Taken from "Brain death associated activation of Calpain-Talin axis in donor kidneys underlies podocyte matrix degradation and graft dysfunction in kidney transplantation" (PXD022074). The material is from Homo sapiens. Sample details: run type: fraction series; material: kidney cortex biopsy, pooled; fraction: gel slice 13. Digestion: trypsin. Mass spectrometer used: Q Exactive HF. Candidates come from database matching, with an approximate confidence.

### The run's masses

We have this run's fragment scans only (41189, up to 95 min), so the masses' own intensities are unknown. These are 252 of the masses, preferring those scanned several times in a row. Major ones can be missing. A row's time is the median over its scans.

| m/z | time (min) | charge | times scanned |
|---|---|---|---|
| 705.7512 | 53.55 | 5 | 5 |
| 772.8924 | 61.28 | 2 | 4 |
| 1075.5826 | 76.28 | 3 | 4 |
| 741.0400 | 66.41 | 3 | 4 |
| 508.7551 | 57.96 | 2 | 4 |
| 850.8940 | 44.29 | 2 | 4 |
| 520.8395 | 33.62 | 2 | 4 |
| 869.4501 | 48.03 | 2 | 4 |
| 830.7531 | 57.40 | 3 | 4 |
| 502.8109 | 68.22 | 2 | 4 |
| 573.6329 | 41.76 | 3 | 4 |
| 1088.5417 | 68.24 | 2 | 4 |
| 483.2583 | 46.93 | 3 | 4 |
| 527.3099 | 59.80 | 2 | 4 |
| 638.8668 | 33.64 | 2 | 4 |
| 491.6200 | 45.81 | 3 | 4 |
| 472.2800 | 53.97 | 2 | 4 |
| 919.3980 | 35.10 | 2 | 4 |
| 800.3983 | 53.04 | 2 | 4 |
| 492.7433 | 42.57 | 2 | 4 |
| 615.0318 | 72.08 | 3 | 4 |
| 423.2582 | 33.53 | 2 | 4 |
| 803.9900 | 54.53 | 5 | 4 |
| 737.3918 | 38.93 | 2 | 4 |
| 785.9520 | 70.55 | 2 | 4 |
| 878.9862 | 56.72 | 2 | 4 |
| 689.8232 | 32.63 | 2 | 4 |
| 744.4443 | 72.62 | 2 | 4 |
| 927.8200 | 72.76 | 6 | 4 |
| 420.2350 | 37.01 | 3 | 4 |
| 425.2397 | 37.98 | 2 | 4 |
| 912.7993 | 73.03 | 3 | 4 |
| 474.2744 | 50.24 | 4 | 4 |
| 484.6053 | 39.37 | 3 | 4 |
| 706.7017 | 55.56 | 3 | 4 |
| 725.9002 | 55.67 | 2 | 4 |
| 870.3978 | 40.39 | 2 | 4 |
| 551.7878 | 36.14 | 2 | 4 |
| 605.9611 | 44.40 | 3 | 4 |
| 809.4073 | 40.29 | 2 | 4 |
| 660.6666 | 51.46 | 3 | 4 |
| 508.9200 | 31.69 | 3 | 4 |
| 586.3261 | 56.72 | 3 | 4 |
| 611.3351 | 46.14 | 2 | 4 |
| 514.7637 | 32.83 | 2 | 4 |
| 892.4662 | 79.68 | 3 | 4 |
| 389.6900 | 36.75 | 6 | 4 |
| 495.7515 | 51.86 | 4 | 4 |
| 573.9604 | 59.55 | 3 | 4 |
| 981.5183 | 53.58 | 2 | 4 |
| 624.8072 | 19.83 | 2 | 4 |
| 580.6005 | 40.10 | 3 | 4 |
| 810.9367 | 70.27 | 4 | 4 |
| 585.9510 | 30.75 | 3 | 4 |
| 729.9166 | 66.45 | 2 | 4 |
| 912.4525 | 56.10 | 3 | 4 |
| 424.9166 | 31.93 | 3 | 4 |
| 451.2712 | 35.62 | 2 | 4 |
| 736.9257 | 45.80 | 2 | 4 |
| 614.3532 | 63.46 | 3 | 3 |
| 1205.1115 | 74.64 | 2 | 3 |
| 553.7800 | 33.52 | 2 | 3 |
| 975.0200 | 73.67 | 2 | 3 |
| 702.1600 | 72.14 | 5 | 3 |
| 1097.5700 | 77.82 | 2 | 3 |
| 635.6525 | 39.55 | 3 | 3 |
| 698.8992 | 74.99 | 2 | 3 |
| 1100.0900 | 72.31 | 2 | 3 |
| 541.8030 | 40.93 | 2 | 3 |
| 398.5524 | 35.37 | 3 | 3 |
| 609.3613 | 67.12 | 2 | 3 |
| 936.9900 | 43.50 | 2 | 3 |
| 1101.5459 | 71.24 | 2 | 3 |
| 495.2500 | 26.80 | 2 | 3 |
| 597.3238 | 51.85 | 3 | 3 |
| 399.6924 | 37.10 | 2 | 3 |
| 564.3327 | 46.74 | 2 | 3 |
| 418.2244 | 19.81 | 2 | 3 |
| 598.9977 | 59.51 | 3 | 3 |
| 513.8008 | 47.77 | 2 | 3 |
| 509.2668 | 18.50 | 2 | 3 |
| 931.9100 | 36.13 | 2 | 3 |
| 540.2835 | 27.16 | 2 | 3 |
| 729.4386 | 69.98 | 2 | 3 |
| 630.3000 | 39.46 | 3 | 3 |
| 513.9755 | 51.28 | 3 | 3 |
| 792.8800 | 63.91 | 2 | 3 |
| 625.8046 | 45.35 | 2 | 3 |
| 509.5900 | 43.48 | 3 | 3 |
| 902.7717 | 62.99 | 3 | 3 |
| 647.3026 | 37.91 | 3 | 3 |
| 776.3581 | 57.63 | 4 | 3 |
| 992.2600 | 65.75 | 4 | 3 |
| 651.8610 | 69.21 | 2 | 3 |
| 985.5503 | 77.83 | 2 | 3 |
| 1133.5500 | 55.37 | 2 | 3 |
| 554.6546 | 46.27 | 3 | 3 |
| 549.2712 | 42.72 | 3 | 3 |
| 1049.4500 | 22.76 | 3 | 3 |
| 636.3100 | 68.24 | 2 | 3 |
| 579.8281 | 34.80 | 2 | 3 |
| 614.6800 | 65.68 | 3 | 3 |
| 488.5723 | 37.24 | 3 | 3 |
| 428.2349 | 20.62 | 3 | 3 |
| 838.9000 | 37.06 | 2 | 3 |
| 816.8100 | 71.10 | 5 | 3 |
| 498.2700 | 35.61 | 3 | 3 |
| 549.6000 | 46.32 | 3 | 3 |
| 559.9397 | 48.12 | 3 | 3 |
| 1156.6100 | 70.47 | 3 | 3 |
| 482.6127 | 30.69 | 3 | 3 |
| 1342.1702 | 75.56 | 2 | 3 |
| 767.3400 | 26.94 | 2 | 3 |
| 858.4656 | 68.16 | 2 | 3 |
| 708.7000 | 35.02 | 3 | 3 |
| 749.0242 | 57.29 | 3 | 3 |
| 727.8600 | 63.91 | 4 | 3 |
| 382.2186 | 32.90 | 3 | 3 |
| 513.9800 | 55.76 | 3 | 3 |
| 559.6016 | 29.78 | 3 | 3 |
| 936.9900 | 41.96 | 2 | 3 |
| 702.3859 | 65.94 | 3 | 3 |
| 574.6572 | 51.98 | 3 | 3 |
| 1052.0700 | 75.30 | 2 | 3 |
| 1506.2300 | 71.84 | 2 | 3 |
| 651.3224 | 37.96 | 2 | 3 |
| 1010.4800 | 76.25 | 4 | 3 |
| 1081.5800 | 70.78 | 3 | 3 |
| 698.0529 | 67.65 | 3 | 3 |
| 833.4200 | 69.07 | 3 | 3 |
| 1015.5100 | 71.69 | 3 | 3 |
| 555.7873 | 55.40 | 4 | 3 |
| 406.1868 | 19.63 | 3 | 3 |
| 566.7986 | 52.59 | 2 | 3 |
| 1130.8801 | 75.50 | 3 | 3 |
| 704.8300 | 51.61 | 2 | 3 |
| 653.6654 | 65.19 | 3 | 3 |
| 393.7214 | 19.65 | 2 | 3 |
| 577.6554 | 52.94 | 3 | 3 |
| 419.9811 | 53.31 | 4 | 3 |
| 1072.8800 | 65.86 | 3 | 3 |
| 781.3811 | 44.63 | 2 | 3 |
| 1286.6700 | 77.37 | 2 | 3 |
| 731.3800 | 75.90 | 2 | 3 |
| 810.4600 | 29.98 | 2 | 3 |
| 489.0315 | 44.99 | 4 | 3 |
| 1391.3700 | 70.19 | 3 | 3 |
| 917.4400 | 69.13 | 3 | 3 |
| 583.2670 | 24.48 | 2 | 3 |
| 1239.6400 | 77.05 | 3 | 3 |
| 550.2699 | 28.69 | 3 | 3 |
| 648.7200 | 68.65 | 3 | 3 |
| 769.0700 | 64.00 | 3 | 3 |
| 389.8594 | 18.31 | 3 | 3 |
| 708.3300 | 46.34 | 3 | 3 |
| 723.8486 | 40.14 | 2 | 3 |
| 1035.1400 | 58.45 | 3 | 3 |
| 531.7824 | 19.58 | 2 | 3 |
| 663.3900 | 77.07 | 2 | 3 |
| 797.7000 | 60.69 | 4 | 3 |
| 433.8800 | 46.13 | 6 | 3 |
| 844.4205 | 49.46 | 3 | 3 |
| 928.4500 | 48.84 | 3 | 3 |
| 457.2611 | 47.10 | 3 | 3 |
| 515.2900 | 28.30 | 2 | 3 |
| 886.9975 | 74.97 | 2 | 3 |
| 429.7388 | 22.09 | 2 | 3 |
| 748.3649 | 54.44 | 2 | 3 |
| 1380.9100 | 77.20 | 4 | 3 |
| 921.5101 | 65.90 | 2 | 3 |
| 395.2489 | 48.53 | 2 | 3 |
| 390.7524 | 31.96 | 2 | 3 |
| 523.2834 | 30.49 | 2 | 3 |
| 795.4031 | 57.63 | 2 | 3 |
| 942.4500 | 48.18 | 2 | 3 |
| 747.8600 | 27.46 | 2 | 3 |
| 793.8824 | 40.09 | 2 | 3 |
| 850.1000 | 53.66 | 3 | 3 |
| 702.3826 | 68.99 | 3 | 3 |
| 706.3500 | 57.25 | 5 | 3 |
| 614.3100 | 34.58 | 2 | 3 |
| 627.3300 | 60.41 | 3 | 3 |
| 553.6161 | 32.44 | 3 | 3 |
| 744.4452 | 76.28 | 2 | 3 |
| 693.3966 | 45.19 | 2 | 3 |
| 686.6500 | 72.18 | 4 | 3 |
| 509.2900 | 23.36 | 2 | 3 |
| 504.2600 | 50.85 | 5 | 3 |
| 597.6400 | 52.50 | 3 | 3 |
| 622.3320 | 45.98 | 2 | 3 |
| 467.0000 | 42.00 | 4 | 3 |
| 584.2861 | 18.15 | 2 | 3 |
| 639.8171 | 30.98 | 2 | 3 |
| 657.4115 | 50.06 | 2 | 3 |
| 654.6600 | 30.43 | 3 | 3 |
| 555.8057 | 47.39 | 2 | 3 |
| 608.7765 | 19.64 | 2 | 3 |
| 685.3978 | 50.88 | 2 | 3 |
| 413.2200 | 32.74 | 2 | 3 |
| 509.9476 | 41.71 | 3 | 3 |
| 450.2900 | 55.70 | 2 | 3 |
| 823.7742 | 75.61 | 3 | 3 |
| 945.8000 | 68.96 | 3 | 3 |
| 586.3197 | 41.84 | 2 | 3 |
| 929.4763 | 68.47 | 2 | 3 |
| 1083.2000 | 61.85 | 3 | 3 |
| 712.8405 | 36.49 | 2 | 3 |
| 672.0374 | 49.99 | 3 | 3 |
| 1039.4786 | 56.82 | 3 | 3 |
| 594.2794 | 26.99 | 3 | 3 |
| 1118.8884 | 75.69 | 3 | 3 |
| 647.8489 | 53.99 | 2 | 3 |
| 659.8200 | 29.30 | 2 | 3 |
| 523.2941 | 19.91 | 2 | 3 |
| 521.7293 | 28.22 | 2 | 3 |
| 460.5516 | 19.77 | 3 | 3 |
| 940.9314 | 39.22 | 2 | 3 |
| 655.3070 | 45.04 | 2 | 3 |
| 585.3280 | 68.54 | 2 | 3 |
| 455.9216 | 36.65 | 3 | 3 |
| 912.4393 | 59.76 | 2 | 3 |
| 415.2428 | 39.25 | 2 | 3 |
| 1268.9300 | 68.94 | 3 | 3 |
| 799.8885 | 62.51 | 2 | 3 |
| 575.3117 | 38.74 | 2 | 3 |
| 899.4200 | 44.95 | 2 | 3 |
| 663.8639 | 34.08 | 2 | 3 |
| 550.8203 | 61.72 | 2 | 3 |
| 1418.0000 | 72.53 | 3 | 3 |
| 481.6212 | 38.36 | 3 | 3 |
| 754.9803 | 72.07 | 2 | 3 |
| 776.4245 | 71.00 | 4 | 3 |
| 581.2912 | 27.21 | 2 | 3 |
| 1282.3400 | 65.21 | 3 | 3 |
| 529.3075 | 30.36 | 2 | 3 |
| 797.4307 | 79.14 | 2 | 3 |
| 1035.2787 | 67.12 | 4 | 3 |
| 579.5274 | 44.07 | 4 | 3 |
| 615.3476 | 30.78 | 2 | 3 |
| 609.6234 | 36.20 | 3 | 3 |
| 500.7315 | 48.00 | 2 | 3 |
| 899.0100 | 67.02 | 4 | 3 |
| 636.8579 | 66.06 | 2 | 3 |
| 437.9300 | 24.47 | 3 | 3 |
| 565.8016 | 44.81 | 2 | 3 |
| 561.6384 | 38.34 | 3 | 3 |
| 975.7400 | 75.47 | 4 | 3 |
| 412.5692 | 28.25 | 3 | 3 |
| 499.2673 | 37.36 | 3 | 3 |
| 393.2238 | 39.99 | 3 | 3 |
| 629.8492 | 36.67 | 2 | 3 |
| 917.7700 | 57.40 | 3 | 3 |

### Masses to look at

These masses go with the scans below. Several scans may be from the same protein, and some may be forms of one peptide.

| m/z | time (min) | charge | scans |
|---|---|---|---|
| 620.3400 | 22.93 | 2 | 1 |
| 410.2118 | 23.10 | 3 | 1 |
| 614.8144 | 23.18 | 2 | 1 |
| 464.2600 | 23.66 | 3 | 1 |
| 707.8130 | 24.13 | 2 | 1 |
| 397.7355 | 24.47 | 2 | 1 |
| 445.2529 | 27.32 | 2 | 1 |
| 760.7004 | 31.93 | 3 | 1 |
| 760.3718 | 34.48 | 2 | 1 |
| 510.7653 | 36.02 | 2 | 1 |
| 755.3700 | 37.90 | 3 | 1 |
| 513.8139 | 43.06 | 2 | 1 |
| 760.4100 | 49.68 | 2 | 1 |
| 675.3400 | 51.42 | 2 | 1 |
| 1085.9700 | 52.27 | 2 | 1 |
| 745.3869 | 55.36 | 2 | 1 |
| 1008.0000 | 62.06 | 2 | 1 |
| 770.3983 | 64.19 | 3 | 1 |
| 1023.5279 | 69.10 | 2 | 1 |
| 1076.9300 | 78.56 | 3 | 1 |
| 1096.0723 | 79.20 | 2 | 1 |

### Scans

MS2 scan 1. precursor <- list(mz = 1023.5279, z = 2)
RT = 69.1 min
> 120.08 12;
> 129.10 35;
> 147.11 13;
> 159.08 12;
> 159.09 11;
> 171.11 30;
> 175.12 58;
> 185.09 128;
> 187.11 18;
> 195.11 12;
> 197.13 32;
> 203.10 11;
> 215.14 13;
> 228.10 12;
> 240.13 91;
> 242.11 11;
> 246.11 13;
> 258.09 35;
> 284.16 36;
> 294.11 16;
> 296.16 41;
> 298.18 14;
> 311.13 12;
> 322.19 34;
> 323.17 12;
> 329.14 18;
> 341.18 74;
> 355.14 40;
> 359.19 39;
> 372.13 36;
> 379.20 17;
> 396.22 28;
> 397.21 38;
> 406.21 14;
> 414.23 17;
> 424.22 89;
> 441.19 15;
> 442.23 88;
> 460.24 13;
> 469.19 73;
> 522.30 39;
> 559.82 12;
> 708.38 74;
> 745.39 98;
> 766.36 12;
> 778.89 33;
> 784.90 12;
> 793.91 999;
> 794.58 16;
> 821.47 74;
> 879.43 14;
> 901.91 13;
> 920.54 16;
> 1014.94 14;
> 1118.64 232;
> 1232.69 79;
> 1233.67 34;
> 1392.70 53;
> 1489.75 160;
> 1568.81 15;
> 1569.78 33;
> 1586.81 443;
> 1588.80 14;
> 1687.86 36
Match: GSLTTPPC[Carbamidomethyl]NPTVLWTVFR (99%)
From: Carbonic anhydrase 12 (CA12, O43570)
Peak identities: immonium F at 120.08, immonium W at 159.09, y1 at 175.12, int TT-H2O at 185.09, int PP at 195.11, int LT-H2O at 197.13, int TT at 203.10, int LT at 215.14, b3-H2O at 240.13, int PC[Carbamidomethyl] at 258.09, int TPP at 296.16, int PTV at 298.18, y2 at 322.19, b4-H2O at 341.18, int PPC[Carbamidomethyl] at 355.14, b4 at 359.19, int PC[Carbamidomethyl]N at 372.13, int TTPP at 397.21, b5-H2O at 442.23, b5 at 460.24, int PPC[Carbamidomethyl]N at 469.19, y4 at 522.30, y9++ at 559.82, y5 at 708.38, y12++ at 745.39, y13-H2O++ at 784.90, y13++ at 793.91, y6 at 821.47, y7 at 920.54, y9 at 1118.64, y10 at 1232.69, y11 at 1392.70, y12 at 1489.75, y13-H2O at 1568.81, y13-NH3 at 1569.78, y13 at 1586.81, y14 at 1687.86

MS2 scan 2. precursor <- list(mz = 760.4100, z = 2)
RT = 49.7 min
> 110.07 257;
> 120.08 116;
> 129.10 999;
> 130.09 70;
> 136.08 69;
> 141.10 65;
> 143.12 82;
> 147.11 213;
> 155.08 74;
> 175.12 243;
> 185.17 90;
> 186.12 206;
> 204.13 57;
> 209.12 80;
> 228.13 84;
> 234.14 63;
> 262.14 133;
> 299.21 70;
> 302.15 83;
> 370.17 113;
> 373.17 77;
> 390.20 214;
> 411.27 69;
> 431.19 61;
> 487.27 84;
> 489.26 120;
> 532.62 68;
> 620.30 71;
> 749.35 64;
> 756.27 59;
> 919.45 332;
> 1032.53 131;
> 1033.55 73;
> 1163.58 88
Match: GKGLMIGIEMVQDK picked at isotope +1 (99%)
From: Alanine--glyoxylate aminotransferase 2, mitochondrial (AGXT2, Q9BYV1)
Peak identities: y1-H2O at 129.10, y1-NH3 at 130.09, y1 at 147.11, b2 at 186.12, y2 at 262.14, int KGL at 299.21, int GLM at 302.15, y3-NH3 at 373.17, y3 at 390.20, int GIEM at 431.19, b5 at 487.27, y4 at 489.26, y5 at 620.30, y6 at 749.35, y8 at 919.45, y9 at 1032.53, y10 at 1163.58

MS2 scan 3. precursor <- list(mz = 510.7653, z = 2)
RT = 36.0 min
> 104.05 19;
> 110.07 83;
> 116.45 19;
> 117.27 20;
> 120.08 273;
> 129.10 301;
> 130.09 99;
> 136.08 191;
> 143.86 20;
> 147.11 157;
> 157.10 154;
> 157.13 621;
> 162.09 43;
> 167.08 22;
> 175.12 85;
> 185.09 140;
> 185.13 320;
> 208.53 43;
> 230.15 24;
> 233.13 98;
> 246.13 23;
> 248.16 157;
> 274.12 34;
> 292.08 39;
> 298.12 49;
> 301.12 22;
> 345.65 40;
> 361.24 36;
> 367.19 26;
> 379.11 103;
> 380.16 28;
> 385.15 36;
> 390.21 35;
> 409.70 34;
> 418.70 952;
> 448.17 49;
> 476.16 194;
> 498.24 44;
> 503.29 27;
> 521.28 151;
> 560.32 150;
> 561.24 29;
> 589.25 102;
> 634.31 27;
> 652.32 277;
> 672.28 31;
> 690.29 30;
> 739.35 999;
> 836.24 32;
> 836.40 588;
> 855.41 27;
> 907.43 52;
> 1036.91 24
Match: IAPSMC[Carbamidomethyl]ITK (99%)
From: Alanine--glyoxylate aminotransferase 2, mitochondrial (AGXT2, Q9BYV1)
Peak identities: immonium M at 104.05, y1-H2O at 129.10, y1-NH3 at 130.09, y1 at 147.11, int PS-CO at 157.10, a2 at 157.13, int PS-H2O at 167.08, int PS at 185.09, b2 at 185.13, y2-H2O at 230.15, int C[Carbamidomethyl]I-CO at 246.13, y2 at 248.16, int C[Carbamidomethyl]I at 274.12, int MC[Carbamidomethyl] at 292.08, y3 at 361.24, int SMC[Carbamidomethyl] at 379.11, y7-H2O++ at 409.70, y7++ at 418.70, int PSMC[Carbamidomethyl] at 476.16, y4 at 521.28, int PSMC[Carbamidomethyl]I at 589.25, y5 at 652.32, y6 at 739.35, y7 at 836.40, y8 at 907.43

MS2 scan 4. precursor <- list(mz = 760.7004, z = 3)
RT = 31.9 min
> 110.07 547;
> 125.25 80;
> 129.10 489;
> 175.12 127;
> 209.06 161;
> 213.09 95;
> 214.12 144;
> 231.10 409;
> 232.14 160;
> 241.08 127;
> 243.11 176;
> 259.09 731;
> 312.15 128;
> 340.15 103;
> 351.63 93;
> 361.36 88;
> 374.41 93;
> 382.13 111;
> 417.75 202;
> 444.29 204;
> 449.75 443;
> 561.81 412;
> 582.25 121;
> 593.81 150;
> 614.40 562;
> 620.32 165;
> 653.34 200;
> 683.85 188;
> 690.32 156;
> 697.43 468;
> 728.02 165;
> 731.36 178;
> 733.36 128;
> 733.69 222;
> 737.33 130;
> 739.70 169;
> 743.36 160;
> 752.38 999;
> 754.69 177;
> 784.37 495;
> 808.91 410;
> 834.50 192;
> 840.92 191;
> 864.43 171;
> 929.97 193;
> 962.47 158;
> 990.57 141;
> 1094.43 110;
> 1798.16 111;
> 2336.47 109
Match: EEVNQIHEDC[Carbamidomethyl]KHM[Oxidation]GLLVGR (99%)
From: Alanine--glyoxylate aminotransferase 2, mitochondrial (AGXT2, Q9BYV1)
Peak identities: immonium H at 110.07, y1 at 175.12, a2 at 231.10, y2 at 232.14, b2-H2O at 241.08, b2 at 259.09, b3-H2O at 340.15, int HED at 382.13, y8-CH4SO++ at 417.75, y4 at 444.29, y8++ at 449.75, y10-CH4SO++ at 561.81, b5-H2O at 582.25, y10++ at 593.81, y6 at 614.40, y7-CH4SO at 697.43, y13-CH4SO++ at 752.38, p-H2O+++ at 754.69, y13++ at 784.37, y14-CH4SO++ at 808.91, y14++ at 840.92

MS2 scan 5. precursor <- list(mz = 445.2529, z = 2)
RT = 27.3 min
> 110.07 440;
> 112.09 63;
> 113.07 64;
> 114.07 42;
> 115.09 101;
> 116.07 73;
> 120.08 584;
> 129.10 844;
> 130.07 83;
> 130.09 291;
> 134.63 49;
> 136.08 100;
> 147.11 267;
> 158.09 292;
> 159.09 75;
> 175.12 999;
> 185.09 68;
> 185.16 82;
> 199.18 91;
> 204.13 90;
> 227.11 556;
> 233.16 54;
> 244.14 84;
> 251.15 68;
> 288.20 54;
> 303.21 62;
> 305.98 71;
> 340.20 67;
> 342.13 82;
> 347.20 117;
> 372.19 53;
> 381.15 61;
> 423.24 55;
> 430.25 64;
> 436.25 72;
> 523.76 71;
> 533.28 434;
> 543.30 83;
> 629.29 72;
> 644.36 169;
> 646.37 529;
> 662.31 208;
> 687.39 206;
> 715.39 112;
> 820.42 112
Match: SRLWTAR (99%)
From: Probable D-lactate dehydrogenase, mitochondrial (LDHD, Q86WU2)
Peak identities: immonium R-NH3 at 112.09, y1-NH3 at 158.09, immonium W at 159.09, y1 at 175.12, b2-NH3 at 227.11, b2 at 244.14, b3-NH3 at 340.20, y3 at 347.20, p-H2O++ at 436.25, y4 at 533.28, b4 at 543.30, b5 at 644.36, y5 at 646.37, a6 at 687.39, b6 at 715.39

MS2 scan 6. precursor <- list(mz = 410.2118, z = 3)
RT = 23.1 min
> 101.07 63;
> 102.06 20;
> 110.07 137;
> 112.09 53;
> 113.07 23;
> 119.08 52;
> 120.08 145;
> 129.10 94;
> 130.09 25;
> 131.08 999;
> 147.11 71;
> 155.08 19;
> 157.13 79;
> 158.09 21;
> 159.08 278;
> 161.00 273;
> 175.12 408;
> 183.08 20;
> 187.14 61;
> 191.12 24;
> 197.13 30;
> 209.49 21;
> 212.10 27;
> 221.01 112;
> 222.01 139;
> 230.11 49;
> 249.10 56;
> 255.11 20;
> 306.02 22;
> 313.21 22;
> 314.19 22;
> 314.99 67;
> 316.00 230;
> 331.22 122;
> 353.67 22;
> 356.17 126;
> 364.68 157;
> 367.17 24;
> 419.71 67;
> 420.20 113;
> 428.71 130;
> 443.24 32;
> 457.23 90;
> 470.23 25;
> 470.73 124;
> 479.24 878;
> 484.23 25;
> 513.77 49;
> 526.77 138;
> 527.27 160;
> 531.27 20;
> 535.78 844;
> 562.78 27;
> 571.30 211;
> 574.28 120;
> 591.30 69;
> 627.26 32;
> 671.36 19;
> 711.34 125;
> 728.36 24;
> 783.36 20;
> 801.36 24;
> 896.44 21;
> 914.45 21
Match: SALTQHMERR (99%)
From: Alanine--glyoxylate aminotransferase 2, mitochondrial (AGXT2, Q9BYV1)
Peak identities: immonium Q at 101.07, immonium E at 102.06, immonium H at 110.07, immonium R-NH3 at 112.09, a2 at 131.08, y1-NH3 at 158.09, b2 at 159.08, y1 at 175.12, int TQ-H2O at 212.10, int TQ at 230.11, y2-H2O at 313.21, y2-NH3 at 314.19, y2 at 331.22, y5-NH3++ at 356.17, y5++ at 364.68, int TQH at 367.17, y6-H2O++ at 419.71, y6-NH3++ at 420.20, y6++ at 428.71, y3-NH3 at 443.24, y7-H2O++ at 470.23, y7-NH3++ at 470.73, y7++ at 479.24, y8-H2O++ at 526.77, y8-NH3++ at 527.27, y8++ at 535.78, y9-NH3++ at 562.78, y9++ at 571.30, y4-NH3 at 574.28, y4 at 591.30, y5-NH3 at 711.34, y5 at 728.36

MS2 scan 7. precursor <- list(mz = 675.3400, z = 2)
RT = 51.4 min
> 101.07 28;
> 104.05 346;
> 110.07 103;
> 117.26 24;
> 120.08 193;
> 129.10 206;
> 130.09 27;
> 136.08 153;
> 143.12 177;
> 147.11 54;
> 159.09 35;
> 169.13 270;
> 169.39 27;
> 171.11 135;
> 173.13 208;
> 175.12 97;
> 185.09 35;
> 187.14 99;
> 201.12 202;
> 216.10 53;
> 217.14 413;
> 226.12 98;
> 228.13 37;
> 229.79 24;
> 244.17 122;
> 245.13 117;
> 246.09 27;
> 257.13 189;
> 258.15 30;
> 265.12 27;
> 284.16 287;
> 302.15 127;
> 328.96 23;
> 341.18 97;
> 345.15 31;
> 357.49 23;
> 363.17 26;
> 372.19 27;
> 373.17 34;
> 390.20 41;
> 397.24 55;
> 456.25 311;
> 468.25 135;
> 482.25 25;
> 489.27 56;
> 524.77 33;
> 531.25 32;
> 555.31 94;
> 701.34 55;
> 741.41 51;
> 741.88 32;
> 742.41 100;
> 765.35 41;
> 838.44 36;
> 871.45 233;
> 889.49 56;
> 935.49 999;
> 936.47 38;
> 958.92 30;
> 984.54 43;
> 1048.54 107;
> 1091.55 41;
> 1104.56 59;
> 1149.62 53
Match: GLMIGIEM[Oxidation]VQDK (90%)
From: Alanine--glyoxylate aminotransferase 2, mitochondrial (AGXT2, Q9BYV1)
Peak identities: immonium Q at 101.07, immonium M at 104.05, y1-H2O at 129.10, y1-NH3 at 130.09, a2 at 143.12, y1 at 147.11, b2 at 171.11, b3 at 302.15, y3-H2O at 372.19, y3-NH3 at 373.17, y3 at 390.20, y4 at 489.27, y9++ at 524.77, y6-CH4SO at 701.34, y6 at 765.35, y8-CH4SO at 871.45, y9-CH4SO at 984.54, y9 at 1048.54

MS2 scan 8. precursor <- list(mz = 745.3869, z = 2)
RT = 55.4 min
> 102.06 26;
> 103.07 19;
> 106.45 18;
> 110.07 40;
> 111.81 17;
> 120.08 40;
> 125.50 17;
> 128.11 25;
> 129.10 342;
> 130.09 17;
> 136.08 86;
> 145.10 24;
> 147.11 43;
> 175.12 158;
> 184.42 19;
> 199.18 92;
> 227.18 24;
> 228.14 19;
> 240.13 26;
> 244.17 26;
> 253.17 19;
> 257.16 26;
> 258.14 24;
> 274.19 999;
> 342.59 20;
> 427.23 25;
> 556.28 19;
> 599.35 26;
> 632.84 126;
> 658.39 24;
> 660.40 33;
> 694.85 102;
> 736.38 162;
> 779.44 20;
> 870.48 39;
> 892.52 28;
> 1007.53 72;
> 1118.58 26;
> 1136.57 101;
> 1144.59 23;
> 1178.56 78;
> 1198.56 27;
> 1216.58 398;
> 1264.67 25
Match: [Acetyl]-LRDEFEIVGDVR (85%)
From: Alanine--glyoxylate aminotransferase 2, mitochondrial (AGXT2, Q9BYV1)
Peak identities: immonium E at 102.06, immonium F at 120.08, a1 at 128.11, y1 at 175.12, y2-NH3 at 257.16, y2 at 274.19, b3 at 427.23, b4 at 556.28, y6 at 658.39, p-H2O++ at 736.38, y10 at 1178.56, b10-H2O at 1198.56, b10 at 1216.58

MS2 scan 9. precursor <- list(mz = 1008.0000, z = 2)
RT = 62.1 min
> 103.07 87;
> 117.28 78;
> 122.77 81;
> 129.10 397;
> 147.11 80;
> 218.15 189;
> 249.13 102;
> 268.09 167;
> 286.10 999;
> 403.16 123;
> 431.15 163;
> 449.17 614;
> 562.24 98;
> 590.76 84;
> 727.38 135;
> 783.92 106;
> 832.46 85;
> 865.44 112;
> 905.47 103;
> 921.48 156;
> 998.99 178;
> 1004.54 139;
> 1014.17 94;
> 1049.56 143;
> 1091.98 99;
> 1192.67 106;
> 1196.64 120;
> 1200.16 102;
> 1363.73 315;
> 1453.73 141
Match: [Acetyl]-DQYIEQFKDTLSTSVAK (35%)
From: Alanine--glyoxylate aminotransferase 2, mitochondrial (AGXT2, Q9BYV1), if the peptide is right
Peak identities: y1-H2O at 129.10, y1 at 147.11, y2 at 218.15, b2-H2O at 268.09, b2 at 286.10, b3-H2O at 431.15, b3 at 449.17, b4 at 562.24, y13++ at 727.38, y14++ at 783.92, y15++ at 865.44, y9 at 921.48, p-H2O++ at 998.99, y11 at 1196.64, y13 at 1453.73

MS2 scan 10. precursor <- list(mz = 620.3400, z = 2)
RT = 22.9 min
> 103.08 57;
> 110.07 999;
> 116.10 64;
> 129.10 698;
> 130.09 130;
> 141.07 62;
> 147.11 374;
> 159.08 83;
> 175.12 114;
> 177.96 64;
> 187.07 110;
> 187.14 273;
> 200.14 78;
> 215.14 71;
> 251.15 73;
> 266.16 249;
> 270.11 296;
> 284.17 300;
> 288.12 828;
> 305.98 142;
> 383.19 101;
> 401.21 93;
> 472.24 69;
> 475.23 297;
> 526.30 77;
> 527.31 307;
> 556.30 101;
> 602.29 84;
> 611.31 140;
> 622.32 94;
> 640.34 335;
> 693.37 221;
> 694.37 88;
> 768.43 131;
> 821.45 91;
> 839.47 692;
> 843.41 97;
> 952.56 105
Match: ADTIAKNELHK (99%)
From: Septin-11 (SEPTIN11, Q9NVA2)
Peak identities: immonium H at 110.07, y1-H2O at 129.10, y1-NH3 at 130.09, y1 at 147.11, a2 at 159.08, b2 at 187.07, int TI-CO at 187.14, int AK at 200.14, int TI at 215.14, int LH at 251.15, y2-H2O at 266.16, b3-H2O at 270.11, y2 at 284.17, b3 at 288.12, b4-H2O at 383.19, b4 at 401.21, b5 at 472.24, y4 at 526.30, y9++ at 527.31, y5-H2O at 622.32, y5 at 640.34, y6 at 768.43, y7-H2O at 821.45, y7 at 839.47, b8 at 843.41, y8 at 952.56

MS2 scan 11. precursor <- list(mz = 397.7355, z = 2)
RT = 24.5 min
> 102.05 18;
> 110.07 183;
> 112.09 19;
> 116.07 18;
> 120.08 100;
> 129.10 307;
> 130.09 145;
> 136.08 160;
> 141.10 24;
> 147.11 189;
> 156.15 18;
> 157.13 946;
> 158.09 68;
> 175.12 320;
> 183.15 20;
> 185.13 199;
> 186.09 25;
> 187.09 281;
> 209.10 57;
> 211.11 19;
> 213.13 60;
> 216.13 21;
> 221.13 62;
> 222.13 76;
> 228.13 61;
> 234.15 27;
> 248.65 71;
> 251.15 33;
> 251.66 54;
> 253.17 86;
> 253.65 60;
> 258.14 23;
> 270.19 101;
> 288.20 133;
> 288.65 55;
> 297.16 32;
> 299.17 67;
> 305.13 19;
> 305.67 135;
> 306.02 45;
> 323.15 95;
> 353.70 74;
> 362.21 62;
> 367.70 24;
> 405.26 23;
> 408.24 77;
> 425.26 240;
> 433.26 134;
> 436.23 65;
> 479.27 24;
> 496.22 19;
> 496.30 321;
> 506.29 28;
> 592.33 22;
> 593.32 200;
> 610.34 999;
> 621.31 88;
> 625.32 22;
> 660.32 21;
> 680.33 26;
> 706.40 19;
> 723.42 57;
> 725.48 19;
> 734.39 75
Match: ALNAHLR (99%)
From: Probable D-lactate dehydrogenase, mitochondrial (LDHD, Q86WU2)
Peak identities: immonium H at 110.07, immonium R-NH3 at 112.09, a2 at 157.13, y1-NH3 at 158.09, y1 at 175.12, b2 at 185.13, int NA at 186.09, int AH at 209.10, int LN at 228.13, y4++ at 248.65, int HL at 251.15, y2-H2O at 270.19, y2 at 288.20, y5-NH3++ at 297.16, b3 at 299.17, y5++ at 305.67, int NAH at 323.15, y6-NH3++ at 353.70, y6++ at 362.21, y3-NH3 at 408.24, y3 at 425.26, int LNAH at 436.23, y4-NH3 at 479.27, y4 at 496.30, y5-NH3 at 593.32, y5 at 610.34, y6-NH3 at 706.40, y6 at 723.42

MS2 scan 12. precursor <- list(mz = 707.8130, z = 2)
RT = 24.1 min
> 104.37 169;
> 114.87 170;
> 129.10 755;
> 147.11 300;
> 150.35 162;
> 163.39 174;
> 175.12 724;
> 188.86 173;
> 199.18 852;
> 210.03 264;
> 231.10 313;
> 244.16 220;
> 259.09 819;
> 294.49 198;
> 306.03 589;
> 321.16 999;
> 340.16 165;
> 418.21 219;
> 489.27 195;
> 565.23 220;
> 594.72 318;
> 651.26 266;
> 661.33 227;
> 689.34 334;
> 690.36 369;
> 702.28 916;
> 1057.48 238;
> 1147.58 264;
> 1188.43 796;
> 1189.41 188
Match: EEVNQIHEDC[Propionamide]K (90%)
From: Alanine--glyoxylate aminotransferase 2, mitochondrial (AGXT2, Q9BYV1)
Peak identities: y1-H2O at 129.10, y1 at 147.11, a2 at 231.10, b2 at 259.09, y2 at 321.16, y4 at 565.23, y5 at 702.28, y8 at 1057.48

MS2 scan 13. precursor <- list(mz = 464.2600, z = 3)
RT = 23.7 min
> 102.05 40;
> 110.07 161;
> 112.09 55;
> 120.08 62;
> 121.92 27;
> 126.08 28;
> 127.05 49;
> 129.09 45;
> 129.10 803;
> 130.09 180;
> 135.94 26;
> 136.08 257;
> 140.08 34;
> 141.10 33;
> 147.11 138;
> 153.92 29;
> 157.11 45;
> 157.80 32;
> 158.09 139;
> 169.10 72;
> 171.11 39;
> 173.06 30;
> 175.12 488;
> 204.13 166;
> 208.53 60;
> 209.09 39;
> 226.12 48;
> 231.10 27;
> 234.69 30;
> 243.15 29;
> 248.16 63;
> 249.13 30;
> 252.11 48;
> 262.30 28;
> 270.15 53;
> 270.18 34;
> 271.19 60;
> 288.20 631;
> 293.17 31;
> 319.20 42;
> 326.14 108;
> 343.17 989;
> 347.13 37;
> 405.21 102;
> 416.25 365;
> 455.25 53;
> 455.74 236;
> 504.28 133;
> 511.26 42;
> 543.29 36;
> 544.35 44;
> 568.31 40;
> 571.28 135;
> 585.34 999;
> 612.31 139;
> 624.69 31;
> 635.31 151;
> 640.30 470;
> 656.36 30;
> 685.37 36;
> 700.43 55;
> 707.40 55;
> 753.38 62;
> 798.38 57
Match: GDNKGVIYKPATK (99%)
From: Carbonic anhydrase 12 (CA12, O43570)
Peak identities: y1-H2O at 129.10, y1-NH3 at 130.09, immonium Y at 136.08, y1 at 147.11, b2 at 173.06, y2 at 248.16, y3 at 319.20, y4 at 416.25, a6 at 543.29, y5 at 544.35, b6 at 571.28, y6 at 707.40

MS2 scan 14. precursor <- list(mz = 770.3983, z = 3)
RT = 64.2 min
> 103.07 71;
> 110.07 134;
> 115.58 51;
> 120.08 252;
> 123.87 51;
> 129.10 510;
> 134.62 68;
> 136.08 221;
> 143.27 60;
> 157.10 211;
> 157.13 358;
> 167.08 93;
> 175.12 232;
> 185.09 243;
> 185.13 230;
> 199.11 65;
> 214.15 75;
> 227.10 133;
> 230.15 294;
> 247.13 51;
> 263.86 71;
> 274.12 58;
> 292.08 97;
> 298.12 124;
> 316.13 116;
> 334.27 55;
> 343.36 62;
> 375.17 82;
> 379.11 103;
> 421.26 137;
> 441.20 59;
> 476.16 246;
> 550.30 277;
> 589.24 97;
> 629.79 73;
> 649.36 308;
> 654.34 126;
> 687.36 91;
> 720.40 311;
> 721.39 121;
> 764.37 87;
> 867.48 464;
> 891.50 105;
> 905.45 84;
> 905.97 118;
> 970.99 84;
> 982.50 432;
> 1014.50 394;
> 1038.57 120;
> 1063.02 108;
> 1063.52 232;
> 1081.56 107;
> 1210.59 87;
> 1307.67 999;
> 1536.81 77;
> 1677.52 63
Compared with scan 3, the neutral mass is about 1288.66 Da heavier. Recurring here: scan 3's b2. Shifted by that mass, divided by the ion's charge: scan 3's y2 to 1536.81 (y13 here), y7++ to 1063.02 (y18++ here).
Match: IAPSMC[Carbamidomethyl]ITKPEVDFAVEVFR (90%)
From: Alanine--glyoxylate aminotransferase 2, mitochondrial (AGXT2, Q9BYV1)
Peak identities: immonium F at 120.08, int PS-CO at 157.10, a2 at 157.13, int PS-H2O at 167.08, y1 at 175.12, int PS at 185.09, b2 at 185.13, int PE-CO at 199.11, int PE at 227.10, int TK at 230.15, int C[Carbamidomethyl]I at 274.12, int MC[Carbamidomethyl] at 292.08, int PSM-H2O at 298.12, int PSM at 316.13, int C[Carbamidomethyl]IT at 375.17, int SMC[Carbamidomethyl] at 379.11, y3 at 421.26, int PEVD at 441.20, int PSMC[Carbamidomethyl] at 476.16, y4 at 550.30, int PSMC[Carbamidomethyl]I at 589.24, y5 at 649.36, y11++ at 654.34, y6 at 720.40, y7 at 867.48, y15++ at 905.45, y16++ at 970.99, y8 at 982.50, y17++ at 1014.50, y18++ at 1063.02, y18++ isotope at 1063.52, y9 at 1081.56, y11 at 1307.67, y13 at 1536.81

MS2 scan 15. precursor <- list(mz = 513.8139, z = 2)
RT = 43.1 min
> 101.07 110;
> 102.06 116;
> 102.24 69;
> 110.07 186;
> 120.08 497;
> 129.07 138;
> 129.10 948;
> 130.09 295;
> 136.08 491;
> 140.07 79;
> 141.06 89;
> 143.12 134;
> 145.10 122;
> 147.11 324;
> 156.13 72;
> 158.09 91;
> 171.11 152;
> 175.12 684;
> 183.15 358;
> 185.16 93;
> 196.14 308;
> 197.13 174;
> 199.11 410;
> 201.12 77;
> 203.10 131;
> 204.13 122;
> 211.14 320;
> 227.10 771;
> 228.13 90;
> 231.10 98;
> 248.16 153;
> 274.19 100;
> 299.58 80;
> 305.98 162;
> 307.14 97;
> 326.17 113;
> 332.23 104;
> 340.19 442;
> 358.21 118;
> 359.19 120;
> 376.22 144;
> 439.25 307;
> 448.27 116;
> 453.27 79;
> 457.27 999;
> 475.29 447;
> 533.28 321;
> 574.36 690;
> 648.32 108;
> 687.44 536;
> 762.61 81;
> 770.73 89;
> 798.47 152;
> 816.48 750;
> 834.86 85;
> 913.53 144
Match: LPEIVVQTK (99%)
From: Probable D-lactate dehydrogenase, mitochondrial (LDHD, Q86WU2)
Peak identities: immonium Q at 101.07, immonium E at 102.06, y1-H2O at 129.10, y1-NH3 at 130.09, y1 at 147.11, a2 at 183.15, int PE-CO at 199.11, b2 at 211.14, int PE at 227.10, int VQ at 228.13, y2 at 248.16, b3 at 340.19, y3-H2O at 358.21, y3-NH3 at 359.19, y3 at 376.22, int PEIV at 439.25, y8-H2O++ at 448.27, b4 at 453.27, y8++ at 457.27, y4 at 475.29, y5 at 574.36, y6 at 687.44, y7-H2O at 798.47, y7 at 816.48, y8 at 913.53

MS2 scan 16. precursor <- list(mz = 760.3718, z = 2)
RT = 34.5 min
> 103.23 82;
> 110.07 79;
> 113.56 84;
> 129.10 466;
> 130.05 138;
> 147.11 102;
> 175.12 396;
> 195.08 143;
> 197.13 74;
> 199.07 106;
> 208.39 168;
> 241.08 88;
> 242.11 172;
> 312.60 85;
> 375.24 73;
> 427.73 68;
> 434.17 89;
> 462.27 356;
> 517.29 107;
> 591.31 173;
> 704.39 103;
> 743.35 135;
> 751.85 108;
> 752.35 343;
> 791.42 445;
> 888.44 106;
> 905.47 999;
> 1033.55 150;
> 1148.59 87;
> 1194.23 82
Match: [Acetyl]-SENNKNSLESSLR (99%)
From: Interferon-induced protein with tetratricopeptide repeats 2 (IFIT2, P09913)
Peak identities: b1 at 130.05, y1 at 175.12, b2-H2O at 241.08, y3 at 375.24, y4 at 462.27, y9++ at 517.29, y5 at 591.31, y6 at 704.39, p-NH3++ at 751.85, y7 at 791.42, y8-NH3 at 888.44, y8 at 905.47, y9 at 1033.55

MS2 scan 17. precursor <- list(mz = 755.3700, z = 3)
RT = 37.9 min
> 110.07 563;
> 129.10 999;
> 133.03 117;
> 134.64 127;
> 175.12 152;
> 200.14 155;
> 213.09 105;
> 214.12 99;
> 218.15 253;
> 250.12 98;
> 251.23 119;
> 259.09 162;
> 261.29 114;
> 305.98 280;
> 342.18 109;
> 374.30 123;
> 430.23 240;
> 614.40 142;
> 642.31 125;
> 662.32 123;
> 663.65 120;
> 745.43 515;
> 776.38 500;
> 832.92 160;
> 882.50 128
Relative to scan 4, the neutral mass is about 15.99 Da lighter. Recurring here: scan 4's b2, y1 and y6. Shifted by that mass, divided by the ion's charge: scan 4's y13++ to 776.38, y14++ to 832.92.
Match: EEVNQIHEDC[Carbamidomethyl]KHMGLLVGR (90%)
From: Alanine--glyoxylate aminotransferase 2, mitochondrial (AGXT2, Q9BYV1)
Peak identities: immonium H at 110.07, y1 at 175.12, int VN at 214.12, b2 at 259.09, int VNQ at 342.18, y6 at 614.40, y7 at 745.43, y13++ at 776.38, y14++ at 832.92, y8 at 882.50

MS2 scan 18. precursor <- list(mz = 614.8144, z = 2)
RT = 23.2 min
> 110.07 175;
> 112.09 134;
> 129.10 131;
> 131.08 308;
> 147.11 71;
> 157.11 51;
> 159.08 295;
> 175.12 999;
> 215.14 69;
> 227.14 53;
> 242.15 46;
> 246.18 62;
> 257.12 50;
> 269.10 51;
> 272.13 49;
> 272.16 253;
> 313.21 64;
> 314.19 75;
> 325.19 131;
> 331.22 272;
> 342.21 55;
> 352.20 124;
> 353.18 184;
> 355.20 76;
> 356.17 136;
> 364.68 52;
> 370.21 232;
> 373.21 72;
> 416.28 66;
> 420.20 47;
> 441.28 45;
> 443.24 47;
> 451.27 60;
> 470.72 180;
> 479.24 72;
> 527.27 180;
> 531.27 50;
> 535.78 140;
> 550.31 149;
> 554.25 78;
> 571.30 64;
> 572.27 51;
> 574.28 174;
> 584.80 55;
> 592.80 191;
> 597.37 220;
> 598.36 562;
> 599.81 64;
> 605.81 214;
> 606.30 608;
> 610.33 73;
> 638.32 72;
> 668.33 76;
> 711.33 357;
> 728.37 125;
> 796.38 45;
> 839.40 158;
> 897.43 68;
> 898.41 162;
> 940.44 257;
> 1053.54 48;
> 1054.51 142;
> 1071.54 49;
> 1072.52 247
The same neutral mass as scan 6, at another charge and at about the same time. Shared peaks include that scan's b2, y1, y2, y5, y5++, y7++, y8++ and y9++.
Match: SALTQHMERR (99%)
From: Alanine--glyoxylate aminotransferase 2, mitochondrial (AGXT2, Q9BYV1)
Peak identities: immonium H at 110.07, immonium R-NH3 at 112.09, a2 at 131.08, y1-H2O at 157.11, b2 at 159.08, y1 at 175.12, int LT at 215.14, b3 at 272.16, y2-H2O at 313.21, y2-NH3 at 314.19, y2 at 331.22, b4-H2O at 355.20, y5-NH3++ at 356.17, y5++ at 364.68, b4 at 373.21, y6-NH3++ at 420.20, y3-NH3 at 443.24, y7-NH3++ at 470.72, y7++ at 479.24, y8-NH3++ at 527.27, y8++ at 535.78, int HMER at 554.25, y9++ at 571.30, y4-NH3 at 574.28, p-H2O++ at 605.81, p-NH3++ at 606.30, a6 at 610.33, b6 at 638.32, y5-NH3 at 711.33, y5 at 728.37, y6-NH3 at 839.40, b8 at 898.41, y7-NH3 at 940.44, y8-NH3 at 1053.54, b9 at 1054.51

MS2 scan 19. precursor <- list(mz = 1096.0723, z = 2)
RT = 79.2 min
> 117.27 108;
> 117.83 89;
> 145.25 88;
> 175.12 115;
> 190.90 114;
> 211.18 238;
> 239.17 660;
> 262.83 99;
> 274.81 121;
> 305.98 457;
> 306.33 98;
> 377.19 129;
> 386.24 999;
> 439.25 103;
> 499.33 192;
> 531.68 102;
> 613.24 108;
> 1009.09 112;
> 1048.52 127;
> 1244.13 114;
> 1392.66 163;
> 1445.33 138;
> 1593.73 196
Match: [Delta:H(2)C(2)]-VIFLVNSGSEANELAMLMAR (40%)
From: Alanine--glyoxylate aminotransferase 2, mitochondrial (AGXT2, Q9BYV1), if the peptide is right
Peak identities: y1 at 175.12, a2 at 211.18, b2 at 239.17, y3 at 377.19, b3 at 386.24, b4 at 499.33, y9 at 1048.52, y13 at 1392.66, y15 at 1593.73

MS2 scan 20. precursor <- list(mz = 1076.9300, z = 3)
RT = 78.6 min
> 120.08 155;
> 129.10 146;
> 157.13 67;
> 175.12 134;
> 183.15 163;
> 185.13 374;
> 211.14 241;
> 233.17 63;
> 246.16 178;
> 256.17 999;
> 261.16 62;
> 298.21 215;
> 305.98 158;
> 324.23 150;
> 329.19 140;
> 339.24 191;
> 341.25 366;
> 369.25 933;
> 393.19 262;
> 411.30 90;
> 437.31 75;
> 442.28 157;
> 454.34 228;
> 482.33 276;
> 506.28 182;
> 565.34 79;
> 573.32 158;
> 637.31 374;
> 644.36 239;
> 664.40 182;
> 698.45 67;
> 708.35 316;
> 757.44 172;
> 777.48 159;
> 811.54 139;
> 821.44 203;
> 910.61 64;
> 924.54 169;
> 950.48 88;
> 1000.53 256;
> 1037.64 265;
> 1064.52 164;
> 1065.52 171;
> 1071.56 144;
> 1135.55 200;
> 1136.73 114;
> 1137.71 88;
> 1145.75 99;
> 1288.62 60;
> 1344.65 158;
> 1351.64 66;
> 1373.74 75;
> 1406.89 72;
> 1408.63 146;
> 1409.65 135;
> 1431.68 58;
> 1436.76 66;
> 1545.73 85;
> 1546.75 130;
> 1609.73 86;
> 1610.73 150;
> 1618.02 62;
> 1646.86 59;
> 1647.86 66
Match: LAALLPEPLKVIFLVNSGSEANELAMLM[Oxidation]AR picked at isotope +2 (95%)
From: Alanine--glyoxylate aminotransferase 2, mitochondrial (AGXT2, Q9BYV1)
Peak identities: immonium F at 120.08, a2 at 157.13, y1 at 175.12, int LP-CO at 183.15, b2 at 185.13, int LP at 211.14, int IF-CO at 233.17, y2 at 246.16, b3 at 256.17, int IF at 261.16, int ALL at 298.21, int LLP at 324.23, y3-CH4SO at 329.19, int PLK at 339.24, a4 at 341.25, b4 at 369.25, y3 at 393.19, y4-CH4SO at 442.28, a5 at 454.34, b5 at 482.33, y4 at 506.28, int PEPLK at 565.34, y5-CH4SO at 573.32, y5 at 637.31, y6-CH4SO at 644.36, int PEPLKV at 664.40, int PLKVIF at 698.45, y6 at 708.35, y7-CH4SO at 757.44, y7 at 821.44, y8 at 950.48, y9-CH4SO at 1000.53, y9 at 1064.52, y9 isotope at 1065.52, y10-CH4SO at 1071.56, y10 at 1135.55, b11 at 1145.75, y13-CH4SO at 1344.65, y12 at 1351.64, y13 at 1408.63, y14-CH4SO at 1431.68, y15-CH4SO at 1545.73, y15 at 1609.73, y15 isotope at 1610.73, b15 at 1618.02

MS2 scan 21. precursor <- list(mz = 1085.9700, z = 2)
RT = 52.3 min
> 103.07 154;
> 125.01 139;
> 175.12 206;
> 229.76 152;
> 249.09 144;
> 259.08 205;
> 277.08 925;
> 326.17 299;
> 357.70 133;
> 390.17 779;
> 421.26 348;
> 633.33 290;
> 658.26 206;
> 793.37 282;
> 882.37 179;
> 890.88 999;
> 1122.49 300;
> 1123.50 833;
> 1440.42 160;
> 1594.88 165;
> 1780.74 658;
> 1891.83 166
Match: M[Oxidation]ELPGGTGC[Carbamidomethyl]Q[Deamidated]PTMC[Carbamidomethyl]PDVFR picked at isotope +1 (80%); M[Oxidation]ELPGGTGC[Carbamidomethyl]QPTMC[Carbamidomethyl]PDVFR picked at isotope +2 (10%)
The extra dalton could be deamidation or an isotope peak.
From: Alanine--glyoxylate aminotransferase 2, mitochondrial (AGXT2, Q9BYV1)
Peak identities (top candidate): y1 at 175.12, a2 at 249.09, b2-H2O at 259.08, b2 at 277.08, b3-CH4SO at 326.17, b3 at 390.17, y3 at 421.26, y5 at 633.33, y6 at 793.37, y16-NH3++ at 882.37, y16++ at 890.88, y9 at 1122.49, y9 isotope at 1123.50, y16 at 1780.74

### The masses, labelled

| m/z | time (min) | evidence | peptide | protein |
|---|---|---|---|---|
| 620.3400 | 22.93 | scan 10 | ADTIAKNELHK | SEPTIN11 |
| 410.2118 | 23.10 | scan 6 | SALTQHMERR | AGXT2 |
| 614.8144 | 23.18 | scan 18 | SALTQHMERR | AGXT2 |
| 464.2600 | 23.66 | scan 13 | GDNKGVIYKPATK | CA12 |
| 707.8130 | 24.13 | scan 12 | EEVNQIHEDC[Propionamide]K | AGXT2 |
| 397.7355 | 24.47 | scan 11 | ALNAHLR | LDHD |
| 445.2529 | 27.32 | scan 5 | SRLWTAR | LDHD |
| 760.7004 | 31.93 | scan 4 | EEVNQIHEDC[Carbamidomethyl]KHM[Oxidation]GLLVGR | AGXT2 |
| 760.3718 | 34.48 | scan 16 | [Acetyl]-SENNKNSLESSLR | IFIT2 |
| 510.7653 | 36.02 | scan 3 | IAPSMC[Carbamidomethyl]ITK | AGXT2 |
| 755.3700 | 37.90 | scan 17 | EEVNQIHEDC[Carbamidomethyl]KHMGLLVGR | AGXT2 |
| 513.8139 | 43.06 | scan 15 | LPEIVVQTK | LDHD |
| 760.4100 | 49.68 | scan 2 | GKGLMIGIEMVQDK picked at isotope +1 | AGXT2 |
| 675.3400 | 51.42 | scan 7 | GLMIGIEM[Oxidation]VQDK | AGXT2 |
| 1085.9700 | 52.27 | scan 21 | M[Oxidation]ELPGGTGC[Carbamidomethyl]Q[Deamidated]PTMC[Carbamidomethyl]PDVFR picked at isotope +1 (uncertain) | AGXT2 |
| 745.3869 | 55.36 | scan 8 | [Acetyl]-LRDEFEIVGDVR | AGXT2 |
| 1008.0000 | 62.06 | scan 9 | [Acetyl]-DQYIEQFKDTLSTSVAK (only a guess) | AGXT2, if the peptide is right |
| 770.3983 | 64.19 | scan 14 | IAPSMC[Carbamidomethyl]ITKPEVDFAVEVFR | AGXT2 |
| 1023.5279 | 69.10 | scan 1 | GSLTTPPC[Carbamidomethyl]NPTVLWTVFR | CA12 |
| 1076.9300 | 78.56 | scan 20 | LAALLPEPLKVIFLVNSGSEANELAMLM[Oxidation]AR picked at isotope +2 | AGXT2 |
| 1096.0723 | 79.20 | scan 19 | [Delta:H(2)C(2)]-VIFLVNSGSEANELAMLMAR (only a guess) | AGXT2, if the peptide is right |

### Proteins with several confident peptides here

- Scans 1 and 13: 2 peptides of Carbonic anhydrase 12 (CA12, O43570). These scans cover residues 223-240 and 335-347 of its 354 residues.
- Scans 2, 3, 4, 6, 7, 8, 12, 14, 17, 18, 20 and 21: 10 peptides of Alanine--glyoxylate aminotransferase 2, mitochondrial (AGXT2, Q9BYV1). These scans cover residues 153-182, 215-233, 421-446, 455-473 and 483-512 of its 514 residues. Scans 9 and 19 may belong here too.
- Scans 5, 11 and 15: 3 peptides of Probable D-lactate dehydrogenase, mitochondrial (LDHD, Q86WU2). These scans cover residues 142-148, 364-370 and 398-406 of its 507 residues.